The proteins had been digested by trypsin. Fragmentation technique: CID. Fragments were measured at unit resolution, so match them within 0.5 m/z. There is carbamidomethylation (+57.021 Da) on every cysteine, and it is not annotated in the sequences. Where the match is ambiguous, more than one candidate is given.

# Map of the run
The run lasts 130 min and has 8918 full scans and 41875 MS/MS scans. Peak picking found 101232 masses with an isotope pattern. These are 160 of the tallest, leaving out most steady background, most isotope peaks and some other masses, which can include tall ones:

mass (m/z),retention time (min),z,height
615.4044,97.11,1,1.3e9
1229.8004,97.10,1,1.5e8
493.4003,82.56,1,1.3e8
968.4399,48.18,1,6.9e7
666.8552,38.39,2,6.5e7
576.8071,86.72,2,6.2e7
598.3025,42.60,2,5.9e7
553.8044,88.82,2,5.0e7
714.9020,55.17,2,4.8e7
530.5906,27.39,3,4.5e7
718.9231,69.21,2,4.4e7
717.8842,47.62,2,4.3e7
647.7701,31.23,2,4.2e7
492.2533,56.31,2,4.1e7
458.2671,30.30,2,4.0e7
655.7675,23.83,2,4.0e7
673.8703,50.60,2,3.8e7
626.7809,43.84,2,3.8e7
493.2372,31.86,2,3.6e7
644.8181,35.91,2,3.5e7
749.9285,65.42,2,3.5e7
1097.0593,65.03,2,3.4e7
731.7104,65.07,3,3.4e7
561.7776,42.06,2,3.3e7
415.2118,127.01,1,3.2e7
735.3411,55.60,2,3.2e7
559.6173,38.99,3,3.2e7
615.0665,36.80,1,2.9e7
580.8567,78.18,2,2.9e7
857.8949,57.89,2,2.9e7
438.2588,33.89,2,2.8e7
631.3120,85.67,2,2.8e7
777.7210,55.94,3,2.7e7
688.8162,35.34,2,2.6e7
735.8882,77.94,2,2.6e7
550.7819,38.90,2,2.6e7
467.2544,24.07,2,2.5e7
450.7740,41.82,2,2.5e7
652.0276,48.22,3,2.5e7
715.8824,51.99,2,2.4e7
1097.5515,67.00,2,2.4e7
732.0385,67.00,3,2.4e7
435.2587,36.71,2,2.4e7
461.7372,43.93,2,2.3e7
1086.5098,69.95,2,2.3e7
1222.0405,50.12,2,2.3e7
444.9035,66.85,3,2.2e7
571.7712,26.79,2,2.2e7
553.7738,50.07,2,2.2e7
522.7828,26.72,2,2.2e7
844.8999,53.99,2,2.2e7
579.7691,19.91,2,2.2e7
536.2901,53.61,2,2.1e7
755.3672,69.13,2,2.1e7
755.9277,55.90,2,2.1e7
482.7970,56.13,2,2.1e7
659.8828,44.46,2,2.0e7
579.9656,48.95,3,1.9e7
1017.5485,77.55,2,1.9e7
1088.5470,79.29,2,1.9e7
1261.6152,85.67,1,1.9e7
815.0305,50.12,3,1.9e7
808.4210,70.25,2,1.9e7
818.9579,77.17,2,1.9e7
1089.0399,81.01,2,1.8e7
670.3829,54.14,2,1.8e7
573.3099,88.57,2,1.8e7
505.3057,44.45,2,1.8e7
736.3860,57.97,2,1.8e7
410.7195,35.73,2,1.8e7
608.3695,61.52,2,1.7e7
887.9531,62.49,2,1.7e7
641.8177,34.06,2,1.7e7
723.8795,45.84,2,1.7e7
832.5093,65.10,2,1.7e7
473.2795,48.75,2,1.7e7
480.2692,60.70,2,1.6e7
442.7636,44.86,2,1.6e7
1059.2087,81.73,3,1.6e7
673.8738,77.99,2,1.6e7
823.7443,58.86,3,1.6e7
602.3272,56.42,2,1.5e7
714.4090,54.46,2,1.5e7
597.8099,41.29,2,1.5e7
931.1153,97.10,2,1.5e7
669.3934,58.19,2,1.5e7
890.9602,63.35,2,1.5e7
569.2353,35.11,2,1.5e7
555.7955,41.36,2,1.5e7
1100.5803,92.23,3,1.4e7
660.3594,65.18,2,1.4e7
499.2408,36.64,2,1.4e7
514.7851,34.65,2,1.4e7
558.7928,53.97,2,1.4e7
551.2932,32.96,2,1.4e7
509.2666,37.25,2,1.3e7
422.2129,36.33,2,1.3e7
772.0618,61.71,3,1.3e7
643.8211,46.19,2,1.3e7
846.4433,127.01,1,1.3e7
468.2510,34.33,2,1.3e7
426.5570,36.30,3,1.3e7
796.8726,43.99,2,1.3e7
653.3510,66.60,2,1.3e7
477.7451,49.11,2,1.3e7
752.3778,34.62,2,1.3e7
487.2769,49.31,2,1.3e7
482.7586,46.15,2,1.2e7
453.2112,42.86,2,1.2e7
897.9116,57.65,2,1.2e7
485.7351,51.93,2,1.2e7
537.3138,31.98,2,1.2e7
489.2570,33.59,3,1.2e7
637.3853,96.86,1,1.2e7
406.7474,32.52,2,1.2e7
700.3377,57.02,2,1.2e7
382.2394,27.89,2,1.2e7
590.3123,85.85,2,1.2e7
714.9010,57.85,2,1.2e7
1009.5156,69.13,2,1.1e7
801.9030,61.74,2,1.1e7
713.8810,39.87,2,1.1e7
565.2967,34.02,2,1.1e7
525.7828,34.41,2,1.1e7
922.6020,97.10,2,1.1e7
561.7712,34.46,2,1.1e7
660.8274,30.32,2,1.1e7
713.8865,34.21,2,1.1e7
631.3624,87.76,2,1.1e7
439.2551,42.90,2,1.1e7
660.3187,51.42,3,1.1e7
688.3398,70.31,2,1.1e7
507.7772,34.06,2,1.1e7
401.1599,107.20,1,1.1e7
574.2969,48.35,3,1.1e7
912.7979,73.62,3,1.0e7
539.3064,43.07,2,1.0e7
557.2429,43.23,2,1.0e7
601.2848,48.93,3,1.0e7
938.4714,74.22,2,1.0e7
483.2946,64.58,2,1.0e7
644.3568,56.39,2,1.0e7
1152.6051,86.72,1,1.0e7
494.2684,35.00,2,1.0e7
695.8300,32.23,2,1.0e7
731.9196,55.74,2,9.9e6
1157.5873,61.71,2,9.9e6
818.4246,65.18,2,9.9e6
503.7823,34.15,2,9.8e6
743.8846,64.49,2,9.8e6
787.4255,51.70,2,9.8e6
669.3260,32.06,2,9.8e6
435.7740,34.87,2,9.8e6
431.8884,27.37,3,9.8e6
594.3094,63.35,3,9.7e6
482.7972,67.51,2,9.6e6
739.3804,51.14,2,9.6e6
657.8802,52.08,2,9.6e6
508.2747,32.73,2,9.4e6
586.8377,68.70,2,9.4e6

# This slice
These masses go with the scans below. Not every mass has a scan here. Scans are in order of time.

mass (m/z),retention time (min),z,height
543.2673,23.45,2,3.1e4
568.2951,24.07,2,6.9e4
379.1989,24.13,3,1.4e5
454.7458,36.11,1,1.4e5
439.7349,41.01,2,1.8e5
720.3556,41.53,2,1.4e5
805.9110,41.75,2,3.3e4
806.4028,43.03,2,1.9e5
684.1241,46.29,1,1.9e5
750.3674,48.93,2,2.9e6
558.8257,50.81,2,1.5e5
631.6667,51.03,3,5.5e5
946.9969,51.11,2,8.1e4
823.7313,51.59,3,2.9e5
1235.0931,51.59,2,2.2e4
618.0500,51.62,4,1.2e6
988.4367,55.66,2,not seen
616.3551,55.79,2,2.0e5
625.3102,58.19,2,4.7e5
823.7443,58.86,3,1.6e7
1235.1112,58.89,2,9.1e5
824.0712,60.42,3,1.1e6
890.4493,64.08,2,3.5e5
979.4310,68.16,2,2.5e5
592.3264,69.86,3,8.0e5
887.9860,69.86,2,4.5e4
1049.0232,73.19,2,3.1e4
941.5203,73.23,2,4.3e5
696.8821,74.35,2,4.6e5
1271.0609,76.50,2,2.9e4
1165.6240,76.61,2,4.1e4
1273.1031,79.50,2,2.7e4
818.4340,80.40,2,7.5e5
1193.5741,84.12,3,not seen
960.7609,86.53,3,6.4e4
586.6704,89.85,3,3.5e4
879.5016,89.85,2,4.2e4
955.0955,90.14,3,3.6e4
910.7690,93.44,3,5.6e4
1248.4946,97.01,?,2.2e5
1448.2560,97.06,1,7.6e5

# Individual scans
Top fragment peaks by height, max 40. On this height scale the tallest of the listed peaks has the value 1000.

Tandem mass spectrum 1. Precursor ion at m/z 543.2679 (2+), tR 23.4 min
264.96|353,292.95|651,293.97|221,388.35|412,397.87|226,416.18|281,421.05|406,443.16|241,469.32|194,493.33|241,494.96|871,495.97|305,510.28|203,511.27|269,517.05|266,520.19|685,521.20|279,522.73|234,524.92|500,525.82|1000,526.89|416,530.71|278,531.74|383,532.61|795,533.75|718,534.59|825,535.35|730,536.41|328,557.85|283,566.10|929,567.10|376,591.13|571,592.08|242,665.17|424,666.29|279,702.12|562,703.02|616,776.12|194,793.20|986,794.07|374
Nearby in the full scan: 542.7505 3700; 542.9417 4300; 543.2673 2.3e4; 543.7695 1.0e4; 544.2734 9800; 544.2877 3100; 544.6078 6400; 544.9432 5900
Peak annotations:
- a2, 264.96
- b2, 292.95
- b3, 421.05
- y4, 494.96
- y4 iso1, 495.97
- b4, 520.19
- b4 iso1, 521.20
- y5, 566.10
- y5 iso1, 567.10
- b5, 591.13
- b5 iso1, 592.08
- y6, 665.17
- b7, 776.12
- y7, 793.20
- y7 iso1, 794.07
Peptide: YEQVAGQYK
Confidence in the match: firm, 99%

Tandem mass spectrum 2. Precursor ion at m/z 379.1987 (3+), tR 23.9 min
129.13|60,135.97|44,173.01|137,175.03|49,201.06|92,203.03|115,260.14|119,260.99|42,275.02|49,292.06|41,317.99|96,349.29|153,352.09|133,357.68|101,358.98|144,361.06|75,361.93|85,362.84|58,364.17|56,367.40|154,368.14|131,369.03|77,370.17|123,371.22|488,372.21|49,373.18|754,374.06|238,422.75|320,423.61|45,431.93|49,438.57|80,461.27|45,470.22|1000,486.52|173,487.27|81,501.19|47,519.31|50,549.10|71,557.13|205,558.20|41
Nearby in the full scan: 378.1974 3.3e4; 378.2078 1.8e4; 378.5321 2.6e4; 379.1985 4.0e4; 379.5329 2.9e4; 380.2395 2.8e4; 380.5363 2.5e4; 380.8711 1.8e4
Peak annotations:
- y1-H2O, 129.13
- y2, 260.14
- b2, 292.06
- b3-H2O or y3-H2O, 371.22
- precursor-H2O+++, 373.18
- y7++, 422.75
- y4, 549.10
Peptide: YKPPTCEIK
Confidence in the match: firm, 99%

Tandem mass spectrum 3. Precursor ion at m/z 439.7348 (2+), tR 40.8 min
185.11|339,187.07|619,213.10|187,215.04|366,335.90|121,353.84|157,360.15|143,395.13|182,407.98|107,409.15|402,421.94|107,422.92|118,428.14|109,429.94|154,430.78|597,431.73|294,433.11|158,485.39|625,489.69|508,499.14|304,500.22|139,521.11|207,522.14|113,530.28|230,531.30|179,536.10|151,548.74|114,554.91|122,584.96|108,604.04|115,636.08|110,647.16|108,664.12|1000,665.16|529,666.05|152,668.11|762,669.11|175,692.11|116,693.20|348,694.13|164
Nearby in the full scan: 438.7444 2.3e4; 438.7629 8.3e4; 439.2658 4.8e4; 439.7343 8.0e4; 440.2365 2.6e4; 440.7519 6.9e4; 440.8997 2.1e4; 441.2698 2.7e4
Peak annotations:
- a2, 187.07
- b2, 215.04
- precursor-H2O++, 430.78
- y4, 536.10
- b5, 584.96
- y5-NH3, 647.16
- y5, 664.12
- y5 iso1, 665.16
Peptide: DVQEIFK
Confidence in the match: tentative, 40%

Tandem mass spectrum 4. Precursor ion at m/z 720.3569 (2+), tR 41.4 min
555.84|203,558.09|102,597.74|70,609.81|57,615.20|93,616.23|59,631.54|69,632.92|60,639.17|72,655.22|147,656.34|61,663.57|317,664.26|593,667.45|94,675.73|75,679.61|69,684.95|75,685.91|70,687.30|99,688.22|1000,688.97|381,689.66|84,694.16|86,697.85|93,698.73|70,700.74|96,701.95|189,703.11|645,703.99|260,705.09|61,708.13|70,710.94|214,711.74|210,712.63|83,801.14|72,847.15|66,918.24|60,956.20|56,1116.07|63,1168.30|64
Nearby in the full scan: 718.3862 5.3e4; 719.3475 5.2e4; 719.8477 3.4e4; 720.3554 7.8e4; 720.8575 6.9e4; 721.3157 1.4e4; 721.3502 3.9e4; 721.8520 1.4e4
Peak annotations:
- y10++, 615.20
- y5, 639.17
- y11++, 664.26
- b6, 688.22
- b7, 801.14
- y8, 956.20
Peptide: IPLCGM[+15.9949]ISQYNK
Confidence in the match: good, 90%

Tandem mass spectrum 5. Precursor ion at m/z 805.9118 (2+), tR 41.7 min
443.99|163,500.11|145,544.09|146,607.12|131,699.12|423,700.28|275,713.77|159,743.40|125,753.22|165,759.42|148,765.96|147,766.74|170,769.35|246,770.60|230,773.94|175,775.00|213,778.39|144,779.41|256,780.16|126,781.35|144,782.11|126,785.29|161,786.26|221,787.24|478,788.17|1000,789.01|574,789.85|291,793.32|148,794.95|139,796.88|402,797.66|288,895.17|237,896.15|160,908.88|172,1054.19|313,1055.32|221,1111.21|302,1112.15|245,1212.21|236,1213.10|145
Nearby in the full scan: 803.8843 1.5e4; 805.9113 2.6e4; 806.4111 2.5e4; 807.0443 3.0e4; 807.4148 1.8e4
Peak annotations:
- b5, 500.11
- y6, 699.12
- y14++, 713.77
- y7, 786.26
- precursor-H2O++, 796.88
- b10-NH3, 895.17
- b10-NH3 iso1, 896.15
- y10, 1054.19
- y10 iso1, 1055.32
- y11, 1111.21
- y11 iso1, 1112.15
- y12, 1212.21
- y12 iso1, 1213.10
Peptide: AIDVTGPNGSPIQDAR
Confidence in the match: good, 90%

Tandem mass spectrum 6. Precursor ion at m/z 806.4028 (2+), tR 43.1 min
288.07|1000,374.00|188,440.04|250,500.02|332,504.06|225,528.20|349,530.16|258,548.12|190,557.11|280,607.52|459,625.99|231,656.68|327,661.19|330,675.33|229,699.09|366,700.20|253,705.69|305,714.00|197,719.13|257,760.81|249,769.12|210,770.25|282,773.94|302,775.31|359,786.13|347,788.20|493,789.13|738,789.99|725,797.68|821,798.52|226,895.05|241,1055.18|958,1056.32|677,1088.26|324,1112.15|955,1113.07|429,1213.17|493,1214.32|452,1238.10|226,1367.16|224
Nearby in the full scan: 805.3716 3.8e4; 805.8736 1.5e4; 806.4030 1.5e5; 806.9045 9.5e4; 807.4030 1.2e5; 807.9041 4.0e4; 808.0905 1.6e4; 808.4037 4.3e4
Compared with scan 5, this peptide measures about 0.98 Da heavier. Recurring here: scan 5's b5, y6, y7 and y14++.
Peak annotations:
- b5, 500.02
- y10++, 528.20
- b6, 557.11
- y12++, 607.52
- a7, 625.99
- y13++, 656.68
- y6, 699.09
- y14++, 714.00
- b8, 769.12
- y7, 786.13
- b10-H2O, 895.05
- y10, 1055.18
- y10 iso1, 1056.32
- y11, 1112.15
- y11 iso1, 1113.07
- y12, 1213.17
- y12 iso1, 1214.32
Peptide: AIDVTGPN[+0.9840]GSPIQDAR
Confidence in the match: good, 95%

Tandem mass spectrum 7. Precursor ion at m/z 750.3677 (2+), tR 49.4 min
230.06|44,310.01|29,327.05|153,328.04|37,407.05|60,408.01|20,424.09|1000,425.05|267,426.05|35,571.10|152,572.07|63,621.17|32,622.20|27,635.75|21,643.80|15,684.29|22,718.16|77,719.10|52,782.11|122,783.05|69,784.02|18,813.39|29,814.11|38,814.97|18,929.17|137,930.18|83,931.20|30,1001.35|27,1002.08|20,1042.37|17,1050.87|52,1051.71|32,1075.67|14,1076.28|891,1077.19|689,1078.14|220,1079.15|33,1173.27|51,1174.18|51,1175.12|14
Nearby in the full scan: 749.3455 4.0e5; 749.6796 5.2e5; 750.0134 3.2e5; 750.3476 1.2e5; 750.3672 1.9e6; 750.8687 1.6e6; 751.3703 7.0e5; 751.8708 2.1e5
Peak annotations:
- y2, 230.06
- y3-NH3, 310.01
- y3, 327.05
- y4-NH3, 407.05
- y4-NH3 iso1, 408.01
- y4, 424.09
- y4 iso1, 425.05
- y5, 571.10
- y5 iso1, 572.07
- y6, 718.16
- b8, 782.11
- b8 iso1, 783.05
- y7-NH3, 814.11
- y7-NH3 iso1, 814.97
- b9, 929.17
- b9 iso1, 930.18
- b10, 1076.28
- b10 iso1, 1077.19
- b11, 1173.27
Peptide: SANTSHAIFFPPPN
Confidence in the match: good, 90%

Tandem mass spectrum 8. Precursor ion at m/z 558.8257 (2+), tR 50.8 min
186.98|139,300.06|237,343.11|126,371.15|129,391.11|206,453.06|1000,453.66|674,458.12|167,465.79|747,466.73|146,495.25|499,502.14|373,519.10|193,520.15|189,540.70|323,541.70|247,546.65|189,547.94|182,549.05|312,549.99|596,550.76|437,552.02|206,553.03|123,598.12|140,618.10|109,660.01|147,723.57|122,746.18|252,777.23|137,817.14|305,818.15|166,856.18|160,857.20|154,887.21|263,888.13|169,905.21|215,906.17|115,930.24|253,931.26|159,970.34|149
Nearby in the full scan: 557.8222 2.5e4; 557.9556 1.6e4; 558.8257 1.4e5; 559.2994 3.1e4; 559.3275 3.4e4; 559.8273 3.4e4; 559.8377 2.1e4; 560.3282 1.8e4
Peak annotations:
- b2, 186.98
- b3, 300.06
- a4, 343.11
- b4, 371.15
- y3, 391.11
- y8++, 465.79
- y4, 519.10
- precursor-H2O++, 549.99
- b6, 598.12
- y5, 618.10
- y6, 746.18
- y7, 817.14
- y7 iso1, 818.15
- y8, 930.24
- y8 iso1, 931.26
- b9, 970.34
Peptide: SVLAQVQMLK
Confidence in the match: firm, 99%

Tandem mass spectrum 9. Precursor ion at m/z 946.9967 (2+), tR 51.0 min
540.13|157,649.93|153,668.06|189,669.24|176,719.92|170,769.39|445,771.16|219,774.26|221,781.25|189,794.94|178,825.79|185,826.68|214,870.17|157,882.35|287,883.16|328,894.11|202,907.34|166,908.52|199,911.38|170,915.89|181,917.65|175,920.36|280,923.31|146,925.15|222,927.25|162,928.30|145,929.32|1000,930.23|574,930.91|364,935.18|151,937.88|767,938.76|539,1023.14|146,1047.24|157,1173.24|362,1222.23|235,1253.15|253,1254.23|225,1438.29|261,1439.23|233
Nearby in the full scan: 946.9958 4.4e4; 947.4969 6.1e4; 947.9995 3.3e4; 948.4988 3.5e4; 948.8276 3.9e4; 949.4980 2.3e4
Peak annotations:
- y4, 540.13
- y5-H2O, 649.93
- y5, 668.06
- y13++, 769.39
- y6, 781.25
- y14++, 825.79
- b8, 870.17
- y15++, 882.35
- y7, 894.11
- precursor-H2O++, 937.88
- y8, 1023.14
- y10, 1253.15
- y10 iso1, 1254.23
- y12, 1438.29
- y12 iso1, 1439.23
Peptide: ELIVGKDDELLQTEYK
Confidence in the match: firm, 99%

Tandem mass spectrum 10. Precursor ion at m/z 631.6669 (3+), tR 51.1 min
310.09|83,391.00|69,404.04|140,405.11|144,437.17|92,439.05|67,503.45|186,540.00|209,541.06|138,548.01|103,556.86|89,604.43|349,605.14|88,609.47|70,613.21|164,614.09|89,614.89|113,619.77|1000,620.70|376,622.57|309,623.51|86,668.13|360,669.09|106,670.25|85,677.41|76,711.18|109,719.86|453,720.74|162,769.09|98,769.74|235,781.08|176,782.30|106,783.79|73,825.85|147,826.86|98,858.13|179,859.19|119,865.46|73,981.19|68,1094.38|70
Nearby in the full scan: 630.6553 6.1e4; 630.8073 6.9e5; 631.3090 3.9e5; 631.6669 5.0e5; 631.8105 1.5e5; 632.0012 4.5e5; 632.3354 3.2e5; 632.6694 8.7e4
The same neutral mass as scan 9, in a different charge state and at about the same time. The peaks in common include scan 9's y4, y5, y6, y13++ and y14++.
Peak annotations:
- y2, 310.09
- y6++, 391.00
- b4-H2O, 437.17
- y3, 439.05
- y4, 540.00
- b10++, 556.86
- b11-H2O++, 604.43
- b11++, 613.21
- y5, 668.13
- y5 iso1, 669.09
- b12++, 677.41
- y12++, 719.86
- y13++, 769.74
- y6, 781.08
- y14++, 825.85
- b9-H2O, 981.19
- b10-H2O, 1094.38
Peptide: ELIVGKDDELLQTEYK
Confidence in the match: firm, 99%

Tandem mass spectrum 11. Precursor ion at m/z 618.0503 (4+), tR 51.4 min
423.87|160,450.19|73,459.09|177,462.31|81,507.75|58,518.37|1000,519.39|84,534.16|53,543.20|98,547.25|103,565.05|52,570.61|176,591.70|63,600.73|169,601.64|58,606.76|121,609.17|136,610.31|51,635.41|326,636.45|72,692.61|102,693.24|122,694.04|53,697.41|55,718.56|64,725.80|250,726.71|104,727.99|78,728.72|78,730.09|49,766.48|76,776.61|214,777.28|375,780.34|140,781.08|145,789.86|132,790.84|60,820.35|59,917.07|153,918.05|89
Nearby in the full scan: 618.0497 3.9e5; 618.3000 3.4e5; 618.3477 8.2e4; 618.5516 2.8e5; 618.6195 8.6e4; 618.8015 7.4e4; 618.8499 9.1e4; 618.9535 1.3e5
Peak annotations:
- b8++, 459.09
- b9++, 507.75
- y15+++, 518.37
- b10++, 543.20
- b11++, 600.73
- y12++, 635.41
- y13++, 693.24
- y15++, 777.28
Peptide: DGDEHEFSPADPITEVTLKPGSK
Confidence in the match: good, 90%

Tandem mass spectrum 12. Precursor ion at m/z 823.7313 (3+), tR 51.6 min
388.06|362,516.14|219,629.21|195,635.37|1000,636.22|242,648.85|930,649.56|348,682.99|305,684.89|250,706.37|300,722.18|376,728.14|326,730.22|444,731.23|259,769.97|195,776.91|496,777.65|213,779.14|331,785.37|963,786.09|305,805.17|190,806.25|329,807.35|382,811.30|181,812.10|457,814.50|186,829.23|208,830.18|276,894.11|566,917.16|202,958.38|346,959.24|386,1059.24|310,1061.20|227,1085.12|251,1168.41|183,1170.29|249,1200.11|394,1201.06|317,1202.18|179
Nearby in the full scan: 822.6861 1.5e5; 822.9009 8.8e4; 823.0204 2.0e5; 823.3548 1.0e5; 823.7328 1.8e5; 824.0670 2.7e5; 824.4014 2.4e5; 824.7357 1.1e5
Peak annotations:
- y4, 388.06
- y5, 516.14
- y6, 629.21
- y12++, 635.37
- b12++, 648.85
- b6, 682.99
- y19+++, 684.89
- y14++ or y20+++, 728.14
- y7, 730.22
- y7 iso1, 731.23
- y15++, 776.91
- y22+++, 785.37
- y8-H2O or y16-H2O++, 811.30
- y8, 829.23
- b7, 830.18
- y17++, 894.11
- b8, 917.16
- y9, 958.38
- y10, 1059.24
- b10, 1085.12
- y22-H2O++, 1168.41
- b11, 1200.11
- b11 iso1, 1201.06
Peptide: DGDEHEFSPADPITEVTLKPGSK
Confidence in the match: firm, 99%

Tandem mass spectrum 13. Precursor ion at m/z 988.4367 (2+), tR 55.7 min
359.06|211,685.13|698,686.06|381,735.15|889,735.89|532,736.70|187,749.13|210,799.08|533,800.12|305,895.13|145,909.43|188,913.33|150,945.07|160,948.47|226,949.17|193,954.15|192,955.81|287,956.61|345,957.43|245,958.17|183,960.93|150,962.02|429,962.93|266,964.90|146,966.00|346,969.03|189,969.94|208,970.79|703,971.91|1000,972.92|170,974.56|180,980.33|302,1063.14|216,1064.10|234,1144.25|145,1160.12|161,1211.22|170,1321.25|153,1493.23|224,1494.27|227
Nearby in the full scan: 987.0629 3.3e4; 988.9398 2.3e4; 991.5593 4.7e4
Peak annotations:
- y3, 359.06
- y6, 685.13
- y6 iso1, 686.06
- y7, 799.08
- y7 iso1, 800.12
- b8-H2O, 895.13
- b8, 913.33
- y8, 962.02
- y8 iso1, 962.93
- precursor-NH3++, 980.33
- y9, 1063.14
Peptide: YGLDTSEFTYNPNDPSR
Confidence in the match: good, 90%

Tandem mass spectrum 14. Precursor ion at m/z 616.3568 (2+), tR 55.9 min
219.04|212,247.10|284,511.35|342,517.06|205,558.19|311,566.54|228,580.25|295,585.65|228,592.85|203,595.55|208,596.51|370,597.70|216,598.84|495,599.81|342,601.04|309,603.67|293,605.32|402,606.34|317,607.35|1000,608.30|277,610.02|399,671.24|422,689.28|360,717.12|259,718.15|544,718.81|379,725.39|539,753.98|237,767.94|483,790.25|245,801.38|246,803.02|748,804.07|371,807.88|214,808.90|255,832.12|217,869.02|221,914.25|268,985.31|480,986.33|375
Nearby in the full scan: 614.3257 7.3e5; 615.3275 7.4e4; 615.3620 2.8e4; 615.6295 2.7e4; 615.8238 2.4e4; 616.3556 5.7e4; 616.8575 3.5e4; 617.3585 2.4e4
Peak annotations:
- a2, 219.04
- b2, 247.10
- y5, 558.19
- y10++, 566.54
- precursor-H2O++, 607.35
- y6, 671.24
- y8, 914.25
- y9, 985.31
- y9 iso1, 986.33
Peptide: VFANEINLAIK
Confidence in the match: firm, 98%

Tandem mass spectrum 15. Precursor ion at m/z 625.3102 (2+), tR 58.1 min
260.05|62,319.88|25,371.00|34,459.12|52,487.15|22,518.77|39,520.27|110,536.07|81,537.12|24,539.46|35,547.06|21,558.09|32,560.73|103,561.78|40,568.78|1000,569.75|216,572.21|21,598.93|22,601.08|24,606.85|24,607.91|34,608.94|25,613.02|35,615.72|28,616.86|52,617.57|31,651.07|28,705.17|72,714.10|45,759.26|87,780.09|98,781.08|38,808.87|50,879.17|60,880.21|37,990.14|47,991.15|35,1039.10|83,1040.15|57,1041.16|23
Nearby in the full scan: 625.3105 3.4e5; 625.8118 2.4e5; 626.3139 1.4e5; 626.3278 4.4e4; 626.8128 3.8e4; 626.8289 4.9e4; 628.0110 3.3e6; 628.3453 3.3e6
Peak annotations:
- y2, 260.05
- y8++, 520.27
- y4, 536.07
- y4 iso1, 537.12
- y9++, 568.78
- b5, 598.93
- y5, 651.07
- b6, 714.10
- y6, 780.09
- y6 iso1, 781.08
- y7, 879.17
- y7 iso1, 880.21
- b8, 990.14
- b8 iso1, 991.15
- y8, 1039.10
- y8 iso1, 1040.15
Peptide: IPCVEDFELK
Confidence in the match: firm, 99%

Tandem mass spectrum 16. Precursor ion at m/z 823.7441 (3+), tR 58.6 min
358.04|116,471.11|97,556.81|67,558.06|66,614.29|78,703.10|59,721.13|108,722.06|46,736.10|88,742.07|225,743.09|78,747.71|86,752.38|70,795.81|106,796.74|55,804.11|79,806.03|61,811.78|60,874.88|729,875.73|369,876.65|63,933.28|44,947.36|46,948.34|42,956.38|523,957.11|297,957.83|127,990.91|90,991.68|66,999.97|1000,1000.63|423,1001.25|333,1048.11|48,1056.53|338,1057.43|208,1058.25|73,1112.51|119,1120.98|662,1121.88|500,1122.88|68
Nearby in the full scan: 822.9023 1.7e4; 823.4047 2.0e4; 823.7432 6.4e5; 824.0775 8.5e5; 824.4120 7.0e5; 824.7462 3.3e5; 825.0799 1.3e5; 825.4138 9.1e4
Peak annotations:
- b3, 358.04
- b4, 471.11
- y10++, 556.81
- y11++, 614.29
- b6-H2O, 703.10
- b6, 721.13
- b6 iso1, 722.06
- b13++, 736.10
- y20+++, 747.71
- y13++, 752.38
- y14++, 795.81
- y16++, 874.88
- y17-H2O++, 947.36
- y17++, 956.38
- y18-H2O++, 990.91
- y18++, 999.97
- y19++, 1056.53
- y10, 1112.51
- y20++, 1120.98
Peptide: VEELSYTGSYLDIEKPINAGDR
Confidence in the match: firm, 99%

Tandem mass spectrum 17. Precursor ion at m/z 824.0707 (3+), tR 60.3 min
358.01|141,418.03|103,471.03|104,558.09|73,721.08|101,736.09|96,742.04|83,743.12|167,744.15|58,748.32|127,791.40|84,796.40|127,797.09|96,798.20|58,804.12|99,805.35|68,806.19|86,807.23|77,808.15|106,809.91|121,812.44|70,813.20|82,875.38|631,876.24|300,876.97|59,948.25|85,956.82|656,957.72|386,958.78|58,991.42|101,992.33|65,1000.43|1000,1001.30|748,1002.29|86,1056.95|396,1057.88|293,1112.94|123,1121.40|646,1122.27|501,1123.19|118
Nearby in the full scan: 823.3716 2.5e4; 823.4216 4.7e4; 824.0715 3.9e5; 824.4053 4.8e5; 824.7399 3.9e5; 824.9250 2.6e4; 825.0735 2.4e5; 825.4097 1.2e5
Compared with scan 16, the neutral mass is about 0.98 Da heavier. Recurring here: scan 16's b3, b4, b6, b13++, y17++, y19++ and y20++.
Peak annotations:
- b3, 358.01
- y4, 418.03
- b4, 471.03
- b5, 558.09
- b6, 721.08
- b13++, 736.09
- y7, 743.12
- y7 iso1, 744.15
- y14++, 796.40
- b7-H2O, 804.12
- y16++, 875.38
- y17++, 956.82
- y18-H2O++, 991.42
- y9 or y18++, 1000.43
- y19++, 1056.95
- y20++, 1121.40
Peptide: VEELSYTGSYLDIEKPIN[+0.9840]AGDR
Confidence in the match: fair, 65%

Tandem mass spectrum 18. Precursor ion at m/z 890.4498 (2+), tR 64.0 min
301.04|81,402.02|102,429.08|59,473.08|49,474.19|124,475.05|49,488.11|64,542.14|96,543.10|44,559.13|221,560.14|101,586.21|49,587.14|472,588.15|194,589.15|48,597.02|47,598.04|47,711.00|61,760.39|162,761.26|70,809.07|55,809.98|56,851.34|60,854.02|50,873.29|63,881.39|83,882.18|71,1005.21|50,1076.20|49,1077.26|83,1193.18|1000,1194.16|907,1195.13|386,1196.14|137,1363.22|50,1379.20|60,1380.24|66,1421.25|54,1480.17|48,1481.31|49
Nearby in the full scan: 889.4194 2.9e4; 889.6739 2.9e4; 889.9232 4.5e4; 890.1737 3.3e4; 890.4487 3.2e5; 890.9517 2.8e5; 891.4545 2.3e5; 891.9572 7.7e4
Peak annotations:
- b5, 474.19
- b5 iso1, 475.05
- a6, 559.13
- b6, 587.14
- b6 iso1, 588.15
- y10++, 597.02
- y13++, 711.00
- y14++, 760.39
- y6, 809.07
- precursor-H2O++, 881.39
- y10, 1193.18
- y10 iso1, 1194.16
Peptide: IFVGGIPTSVNEDEFR
Confidence in the match: good, 90%

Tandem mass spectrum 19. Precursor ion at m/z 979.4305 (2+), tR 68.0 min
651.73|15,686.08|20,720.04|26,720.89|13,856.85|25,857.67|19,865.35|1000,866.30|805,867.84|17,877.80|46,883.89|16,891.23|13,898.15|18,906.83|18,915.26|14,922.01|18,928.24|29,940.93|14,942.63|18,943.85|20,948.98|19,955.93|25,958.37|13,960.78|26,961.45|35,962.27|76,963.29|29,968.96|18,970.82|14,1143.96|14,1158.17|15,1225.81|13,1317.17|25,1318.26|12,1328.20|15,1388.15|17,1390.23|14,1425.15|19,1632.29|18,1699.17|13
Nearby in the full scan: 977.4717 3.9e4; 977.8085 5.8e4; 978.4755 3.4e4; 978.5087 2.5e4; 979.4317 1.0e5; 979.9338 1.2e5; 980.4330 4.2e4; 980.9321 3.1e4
Peak annotations: nothing assigned
Peptide: no confident match

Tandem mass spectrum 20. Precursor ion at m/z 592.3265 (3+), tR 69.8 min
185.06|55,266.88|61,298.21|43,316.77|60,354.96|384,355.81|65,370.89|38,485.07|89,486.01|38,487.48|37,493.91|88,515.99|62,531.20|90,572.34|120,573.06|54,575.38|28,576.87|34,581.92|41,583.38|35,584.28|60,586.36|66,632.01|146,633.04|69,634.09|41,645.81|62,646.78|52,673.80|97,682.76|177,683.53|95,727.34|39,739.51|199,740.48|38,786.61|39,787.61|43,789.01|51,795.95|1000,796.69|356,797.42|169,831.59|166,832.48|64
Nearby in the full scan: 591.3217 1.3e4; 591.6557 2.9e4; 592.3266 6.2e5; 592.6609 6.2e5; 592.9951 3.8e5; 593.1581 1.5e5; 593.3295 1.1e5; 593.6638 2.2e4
Peak annotations:
- b2, 185.06
- b3, 298.21
- y3, 485.07
- y3 iso1, 486.01
- y8++, 493.91
- y14+++, 531.20
- b12++, 572.34
- y4, 632.01
- y4 iso1, 633.04
- b13++, 645.81
- y12-H2O++, 673.80
- y12++, 682.76
- y13++, 739.51
- y14++, 795.95
- y15++, 831.59
Peptide: LALLPHGSPSGLFYFR
Confidence in the match: firm, 99%

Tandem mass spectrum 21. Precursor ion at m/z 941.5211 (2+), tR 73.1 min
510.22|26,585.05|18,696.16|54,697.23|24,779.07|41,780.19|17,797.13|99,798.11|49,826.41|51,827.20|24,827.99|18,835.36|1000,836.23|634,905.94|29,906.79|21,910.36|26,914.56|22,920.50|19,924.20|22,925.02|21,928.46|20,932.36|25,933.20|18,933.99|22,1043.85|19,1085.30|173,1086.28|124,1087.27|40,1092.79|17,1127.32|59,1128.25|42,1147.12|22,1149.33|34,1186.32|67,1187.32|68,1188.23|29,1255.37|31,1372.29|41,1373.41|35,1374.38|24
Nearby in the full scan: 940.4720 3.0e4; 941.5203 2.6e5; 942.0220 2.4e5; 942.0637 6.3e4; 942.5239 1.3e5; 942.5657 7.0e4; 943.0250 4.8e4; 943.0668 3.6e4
Peak annotations:
- b5, 510.22
- b6, 696.16
- b7-H2O, 779.07
- b7-H2O iso1, 780.19
- b7, 797.13
- b7 iso1, 798.11
- y16++, 835.36
- precursor-H2O++, 932.36
- y11, 1085.30
- y11 iso1, 1086.28
- b11-H2O, 1149.33
- y12, 1186.32
Peptide: LVPEAWTPESGLVTAALK
Confidence in the match: tentative, 60%

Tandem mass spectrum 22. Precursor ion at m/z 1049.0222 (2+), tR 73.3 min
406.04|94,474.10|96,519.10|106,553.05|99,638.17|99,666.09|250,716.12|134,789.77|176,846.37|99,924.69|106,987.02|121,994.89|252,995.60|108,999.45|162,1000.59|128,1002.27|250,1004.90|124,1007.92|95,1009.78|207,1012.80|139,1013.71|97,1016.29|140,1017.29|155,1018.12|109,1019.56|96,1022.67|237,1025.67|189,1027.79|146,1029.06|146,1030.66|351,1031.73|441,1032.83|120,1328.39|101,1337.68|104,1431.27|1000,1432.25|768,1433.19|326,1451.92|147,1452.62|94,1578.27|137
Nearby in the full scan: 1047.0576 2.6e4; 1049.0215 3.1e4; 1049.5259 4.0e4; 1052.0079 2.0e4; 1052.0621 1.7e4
Peak annotations:
- b3, 406.04
- b4, 519.10
- a5, 638.17
- b5, 666.09
- y13++, 716.12
- y14++, 789.77
- y15++, 846.37
- y13, 1431.27
- y13 iso1, 1432.25
- y14, 1578.27
Peptide: YIELFPSSQEELNEALSK
Confidence in the match: tentative, 50%

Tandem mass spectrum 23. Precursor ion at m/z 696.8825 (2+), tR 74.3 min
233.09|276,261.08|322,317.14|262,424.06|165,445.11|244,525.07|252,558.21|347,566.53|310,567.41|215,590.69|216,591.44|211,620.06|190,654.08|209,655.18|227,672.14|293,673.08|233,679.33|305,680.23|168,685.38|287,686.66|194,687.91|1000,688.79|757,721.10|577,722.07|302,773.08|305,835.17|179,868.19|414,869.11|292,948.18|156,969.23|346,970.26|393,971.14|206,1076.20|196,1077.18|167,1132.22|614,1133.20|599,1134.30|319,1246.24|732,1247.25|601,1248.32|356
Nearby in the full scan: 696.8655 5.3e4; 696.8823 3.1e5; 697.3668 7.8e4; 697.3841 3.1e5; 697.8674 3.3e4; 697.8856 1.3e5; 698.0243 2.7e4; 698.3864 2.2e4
Peak annotations:
- a2, 233.09
- b2, 261.08
- y3, 317.14
- b3, 424.06
- y4, 445.11
- b4, 525.07
- y5, 558.21
- y9++, 566.53
- b5-H2O, 654.08
- b5, 672.14
- precursor-H2O++, 687.91
- y6, 721.10
- y6 iso1, 722.07
- b6, 835.17
- y7, 868.19
- y7 iso1, 869.11
- b7, 948.18
- y8, 969.23
- b8, 1076.20
- b8 iso1, 1077.18
- y9, 1132.22
- b10, 1246.24
- b10 iso1, 1247.25
Peptide: LFYTFYLQGIK
Confidence in the match: firm, 99%

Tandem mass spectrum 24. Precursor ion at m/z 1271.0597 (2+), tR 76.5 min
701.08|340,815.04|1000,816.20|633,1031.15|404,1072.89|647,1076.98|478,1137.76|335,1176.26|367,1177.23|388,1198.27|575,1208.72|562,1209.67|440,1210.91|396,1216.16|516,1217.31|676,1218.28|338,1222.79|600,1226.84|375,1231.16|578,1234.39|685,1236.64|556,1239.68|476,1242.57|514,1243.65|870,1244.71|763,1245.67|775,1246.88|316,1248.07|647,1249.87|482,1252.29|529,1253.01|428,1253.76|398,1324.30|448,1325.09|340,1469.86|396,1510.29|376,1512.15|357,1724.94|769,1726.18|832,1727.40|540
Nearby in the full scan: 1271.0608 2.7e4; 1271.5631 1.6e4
Peak annotations: nothing assigned
Peptide: none found

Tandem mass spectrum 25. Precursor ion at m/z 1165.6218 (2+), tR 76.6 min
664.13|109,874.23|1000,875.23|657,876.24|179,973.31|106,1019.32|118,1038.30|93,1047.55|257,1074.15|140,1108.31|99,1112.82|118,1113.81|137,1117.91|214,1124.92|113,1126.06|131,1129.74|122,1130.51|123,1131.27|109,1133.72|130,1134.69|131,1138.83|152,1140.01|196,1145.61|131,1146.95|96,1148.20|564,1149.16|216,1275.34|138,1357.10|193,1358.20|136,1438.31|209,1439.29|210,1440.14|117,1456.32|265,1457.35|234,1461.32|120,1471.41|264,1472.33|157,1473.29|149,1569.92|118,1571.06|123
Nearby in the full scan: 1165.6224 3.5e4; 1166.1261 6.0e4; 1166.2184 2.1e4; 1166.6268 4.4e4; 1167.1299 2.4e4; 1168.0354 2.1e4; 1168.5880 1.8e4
Peak annotations:
- y6, 664.13
- y8, 874.23
- y8 iso1, 875.23
- y9, 973.31
- b10-NH3, 1038.30
- y10, 1074.15
- y21++, 1129.74
- y12, 1275.34
- b14-H2O, 1438.31
- b14-NH3, 1439.29
- b14-NH3 iso1, 1440.14
- b14, 1456.32
- b14 iso1, 1457.35
- y14, 1471.41
- y14 iso1, 1472.33
Peptide: ALVNM[+15.9949]ISNPVNSTVPIAAEVFK
Confidence in the match: fair, 70%

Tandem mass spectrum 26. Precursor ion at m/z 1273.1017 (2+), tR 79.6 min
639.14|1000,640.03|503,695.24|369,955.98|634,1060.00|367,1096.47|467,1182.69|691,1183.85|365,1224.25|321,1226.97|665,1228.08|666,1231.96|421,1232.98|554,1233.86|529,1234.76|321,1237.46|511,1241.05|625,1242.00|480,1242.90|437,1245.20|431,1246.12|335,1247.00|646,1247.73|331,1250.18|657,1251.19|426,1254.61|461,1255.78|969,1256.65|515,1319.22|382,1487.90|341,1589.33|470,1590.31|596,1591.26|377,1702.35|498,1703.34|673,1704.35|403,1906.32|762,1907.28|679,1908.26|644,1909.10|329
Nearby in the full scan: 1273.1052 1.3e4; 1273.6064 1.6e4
Peak annotations:
- y6, 639.14
- y6 iso1, 640.03
- b6, 695.24
- b22++, 1182.69
Peptide: IEHTDVPLSYYTGILGM[+15.9949]PGMTAY
Confidence in the match: speculative, 30%
Runners-up: IEHTDVPLSYYTGLLGM[+15.9949]PGMTAY (speculative, 10%)

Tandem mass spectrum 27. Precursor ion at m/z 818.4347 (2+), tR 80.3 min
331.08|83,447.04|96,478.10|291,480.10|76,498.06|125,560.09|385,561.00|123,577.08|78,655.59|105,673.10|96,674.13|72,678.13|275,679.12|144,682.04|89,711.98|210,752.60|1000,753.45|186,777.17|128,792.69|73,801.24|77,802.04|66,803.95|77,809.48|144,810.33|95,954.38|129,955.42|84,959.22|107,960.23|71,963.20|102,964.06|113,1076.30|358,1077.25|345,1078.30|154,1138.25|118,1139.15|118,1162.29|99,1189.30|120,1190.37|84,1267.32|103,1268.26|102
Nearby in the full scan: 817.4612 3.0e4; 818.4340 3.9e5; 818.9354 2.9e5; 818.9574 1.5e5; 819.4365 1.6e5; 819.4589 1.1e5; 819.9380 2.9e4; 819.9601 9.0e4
Peak annotations:
- y4, 447.04
- b5-H2O, 480.10
- b5, 498.06
- y5, 560.09
- y5 iso1, 561.00
- b6-H2O, 577.08
- y6, 673.10
- b7, 682.04
- precursor-H2O++, 809.48
- y9, 954.38
- y9 iso1, 955.42
- b10, 963.20
- b11, 1076.30
- y11, 1138.25
- b12, 1189.30
- b12 iso1, 1190.37
- y12, 1267.32
- y12 iso1, 1268.26
Peptide: IGPTEPSPLAILENAN
Confidence in the match: fair, 80%

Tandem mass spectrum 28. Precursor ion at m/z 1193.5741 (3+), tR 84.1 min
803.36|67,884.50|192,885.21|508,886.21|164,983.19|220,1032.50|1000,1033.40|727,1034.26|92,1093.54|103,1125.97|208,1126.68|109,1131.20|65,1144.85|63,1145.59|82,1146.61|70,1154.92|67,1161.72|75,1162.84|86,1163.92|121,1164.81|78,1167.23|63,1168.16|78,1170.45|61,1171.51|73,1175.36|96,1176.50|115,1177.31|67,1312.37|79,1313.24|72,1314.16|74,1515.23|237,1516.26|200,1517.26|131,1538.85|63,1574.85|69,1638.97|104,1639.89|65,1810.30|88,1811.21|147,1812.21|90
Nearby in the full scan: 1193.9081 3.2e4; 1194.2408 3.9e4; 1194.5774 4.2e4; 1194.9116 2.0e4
Peak annotations:
- b14++, 803.36
- b15++, 885.21
- b17++, 983.19
- b18++, 1032.50
- b30+++, 1125.97
- b32+++, 1163.92
- b27++, 1538.85
- b29++, 1638.97
Peptide: KLSGDDVGELHYQYYPVVPAEVVEQEMAEVGGA
Confidence in the match: tentative, 60%

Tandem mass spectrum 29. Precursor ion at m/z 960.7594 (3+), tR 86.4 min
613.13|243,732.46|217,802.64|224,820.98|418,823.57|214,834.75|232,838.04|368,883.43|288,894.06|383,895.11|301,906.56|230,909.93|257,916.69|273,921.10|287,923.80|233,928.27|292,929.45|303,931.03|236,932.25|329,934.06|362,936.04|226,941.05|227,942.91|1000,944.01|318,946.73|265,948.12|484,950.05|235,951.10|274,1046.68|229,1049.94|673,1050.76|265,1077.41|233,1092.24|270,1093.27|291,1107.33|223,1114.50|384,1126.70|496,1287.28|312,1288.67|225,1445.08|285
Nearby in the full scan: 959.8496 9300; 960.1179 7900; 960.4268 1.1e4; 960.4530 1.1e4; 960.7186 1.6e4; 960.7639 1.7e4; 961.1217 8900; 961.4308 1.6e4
Peak annotations:
- b15++, 802.64
- y8, 820.98
- b16++, 838.04
- y17++, 883.43
- b17++, 894.06
- y9, 934.06
- y11, 1092.24
Peptide: GFGFVTM[+15.9949]ASEAEMNDAISALDGQTMGGR at M+1
Confidence in the match: tentative, 55%
Runners-up: DKLKSCALGAGNPSSASAACSTCYEM[+15.9949]K (speculative, 5%)

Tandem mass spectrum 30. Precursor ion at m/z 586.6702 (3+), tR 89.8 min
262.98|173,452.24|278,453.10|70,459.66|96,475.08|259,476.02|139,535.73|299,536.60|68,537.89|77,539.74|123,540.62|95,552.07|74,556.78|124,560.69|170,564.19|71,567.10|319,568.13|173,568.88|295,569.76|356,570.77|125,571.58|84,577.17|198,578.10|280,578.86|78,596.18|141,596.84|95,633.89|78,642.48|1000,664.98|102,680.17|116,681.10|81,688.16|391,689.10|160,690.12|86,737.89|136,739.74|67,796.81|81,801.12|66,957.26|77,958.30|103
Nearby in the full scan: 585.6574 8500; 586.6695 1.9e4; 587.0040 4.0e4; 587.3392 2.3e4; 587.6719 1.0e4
Peak annotations:
- y2, 262.98
- y4, 475.08
- b10++, 535.73
- y9++, 539.74
- b11++, 564.19
- b6, 567.10
- y10++, 596.18
- b12++, 642.48
- y6, 688.16
- y6 iso1, 689.10
- y13++, 737.89
- b15++, 796.81
Peptide: IAVIGLLYNLGRPDPF
Confidence in the match: firm, 99%

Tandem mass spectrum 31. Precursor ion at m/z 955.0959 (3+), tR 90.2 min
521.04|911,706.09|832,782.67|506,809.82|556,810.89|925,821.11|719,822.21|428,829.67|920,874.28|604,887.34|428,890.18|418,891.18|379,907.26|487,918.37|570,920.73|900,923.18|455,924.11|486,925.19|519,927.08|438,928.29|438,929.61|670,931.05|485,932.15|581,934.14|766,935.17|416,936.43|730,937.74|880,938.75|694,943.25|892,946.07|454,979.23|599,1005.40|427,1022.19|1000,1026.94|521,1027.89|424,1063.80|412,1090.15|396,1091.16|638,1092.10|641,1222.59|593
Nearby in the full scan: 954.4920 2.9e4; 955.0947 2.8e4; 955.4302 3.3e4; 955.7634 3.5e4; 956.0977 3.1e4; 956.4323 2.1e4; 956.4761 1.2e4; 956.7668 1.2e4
Peak annotations:
- y5, 521.04
- y7, 706.09
- y8, 821.11
- y8 iso1, 822.21
- b16++, 829.67
- b18++, 929.61
- y9, 934.14
- y9 iso1, 935.17
- b20++, 1022.19
- y20++, 1026.94
- b24++, 1222.59
Peptide: GFGFVTMASEAEMNDAISALDGQTMGGR
Confidence in the match: good, 90%

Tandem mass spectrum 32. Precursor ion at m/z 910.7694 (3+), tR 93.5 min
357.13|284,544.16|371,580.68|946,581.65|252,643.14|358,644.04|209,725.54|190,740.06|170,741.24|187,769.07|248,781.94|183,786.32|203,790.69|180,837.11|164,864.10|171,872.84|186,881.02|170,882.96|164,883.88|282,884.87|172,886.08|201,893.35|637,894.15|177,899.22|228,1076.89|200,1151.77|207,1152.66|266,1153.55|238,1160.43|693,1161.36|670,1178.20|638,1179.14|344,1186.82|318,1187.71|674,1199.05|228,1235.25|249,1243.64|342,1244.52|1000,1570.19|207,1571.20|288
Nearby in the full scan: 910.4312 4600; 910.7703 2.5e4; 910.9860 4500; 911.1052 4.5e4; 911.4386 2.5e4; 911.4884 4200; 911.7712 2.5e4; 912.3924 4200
Peak annotations:
- y3, 357.13
- y10++, 580.68
- y7, 769.07
- y13++, 781.94
- y14-H2O++, 837.11
- y17++, 1076.89
- b18++, 1151.77
- y10, 1160.43
- b19-H2O++, 1178.20
- b19++, 1187.71
- b20++, 1244.52
- b12, 1570.19
Peptide: EYN[+0.9840]GIFWQEECIPFFQNVALPK
Confidence in the match: fair, 80%

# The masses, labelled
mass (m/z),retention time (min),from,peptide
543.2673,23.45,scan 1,YEQVAGQYK
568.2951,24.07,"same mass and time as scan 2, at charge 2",YKPPTCEIK
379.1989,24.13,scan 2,YKPPTCEIK
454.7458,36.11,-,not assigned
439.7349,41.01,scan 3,DVQEIFK (only a guess)
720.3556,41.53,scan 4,IPLCGM[+15.9949]ISQYNK
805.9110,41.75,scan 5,AIDVTGPNGSPIQDAR
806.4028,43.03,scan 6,AIDVTGPN[+0.9840]GSPIQDAR
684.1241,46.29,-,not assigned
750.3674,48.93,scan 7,SANTSHAIFFPPPN
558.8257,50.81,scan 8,SVLAQVQMLK
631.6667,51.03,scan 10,ELIVGKDDELLQTEYK
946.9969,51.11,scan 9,ELIVGKDDELLQTEYK
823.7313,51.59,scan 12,DGDEHEFSPADPITEVTLKPGSK
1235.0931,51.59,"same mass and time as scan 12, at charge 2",DGDEHEFSPADPITEVTLKPGSK
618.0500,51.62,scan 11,DGDEHEFSPADPITEVTLKPGSK
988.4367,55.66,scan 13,YGLDTSEFTYNPNDPSR
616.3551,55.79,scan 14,VFANEINLAIK
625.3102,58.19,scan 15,IPCVEDFELK
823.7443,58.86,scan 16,VEELSYTGSYLDIEKPINAGDR
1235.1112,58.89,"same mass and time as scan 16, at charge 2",VEELSYTGSYLDIEKPINAGDR
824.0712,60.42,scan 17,VEELSYTGSYLDIEKPIN[+0.9840]AGDR (uncertain)
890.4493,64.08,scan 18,IFVGGIPTSVNEDEFR
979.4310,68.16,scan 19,not assigned
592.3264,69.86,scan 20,LALLPHGSPSGLFYFR
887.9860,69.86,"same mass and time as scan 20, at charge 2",LALLPHGSPSGLFYFR
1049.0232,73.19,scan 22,YIELFPSSQEELNEALSK (uncertain)
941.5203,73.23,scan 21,LVPEAWTPESGLVTAALK (uncertain)
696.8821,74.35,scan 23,LFYTFYLQGIK
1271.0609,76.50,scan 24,not assigned
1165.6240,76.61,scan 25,ALVNM[+15.9949]ISNPVNSTVPIAAEVFK (uncertain)
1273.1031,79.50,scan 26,IEHTDVPLSYYTGILGM[+15.9949]PGMTAY (only a guess)
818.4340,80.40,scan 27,IGPTEPSPLAILENAN (uncertain)
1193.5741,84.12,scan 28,KLSGDDVGELHYQYYPVVPAEVVEQEMAEVGGA (uncertain)
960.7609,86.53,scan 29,GFGFVTM[+15.9949]ASEAEMNDAISALDGQTMGGR at M+1 (uncertain)
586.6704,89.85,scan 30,IAVIGLLYNLGRPDPF
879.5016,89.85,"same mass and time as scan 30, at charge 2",IAVIGLLYNLGRPDPF
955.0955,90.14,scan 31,GFGFVTMASEAEMNDAISALDGQTMGGR
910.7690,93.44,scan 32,EYN[+0.9840]GIFWQEECIPFFQNVALPK (uncertain)
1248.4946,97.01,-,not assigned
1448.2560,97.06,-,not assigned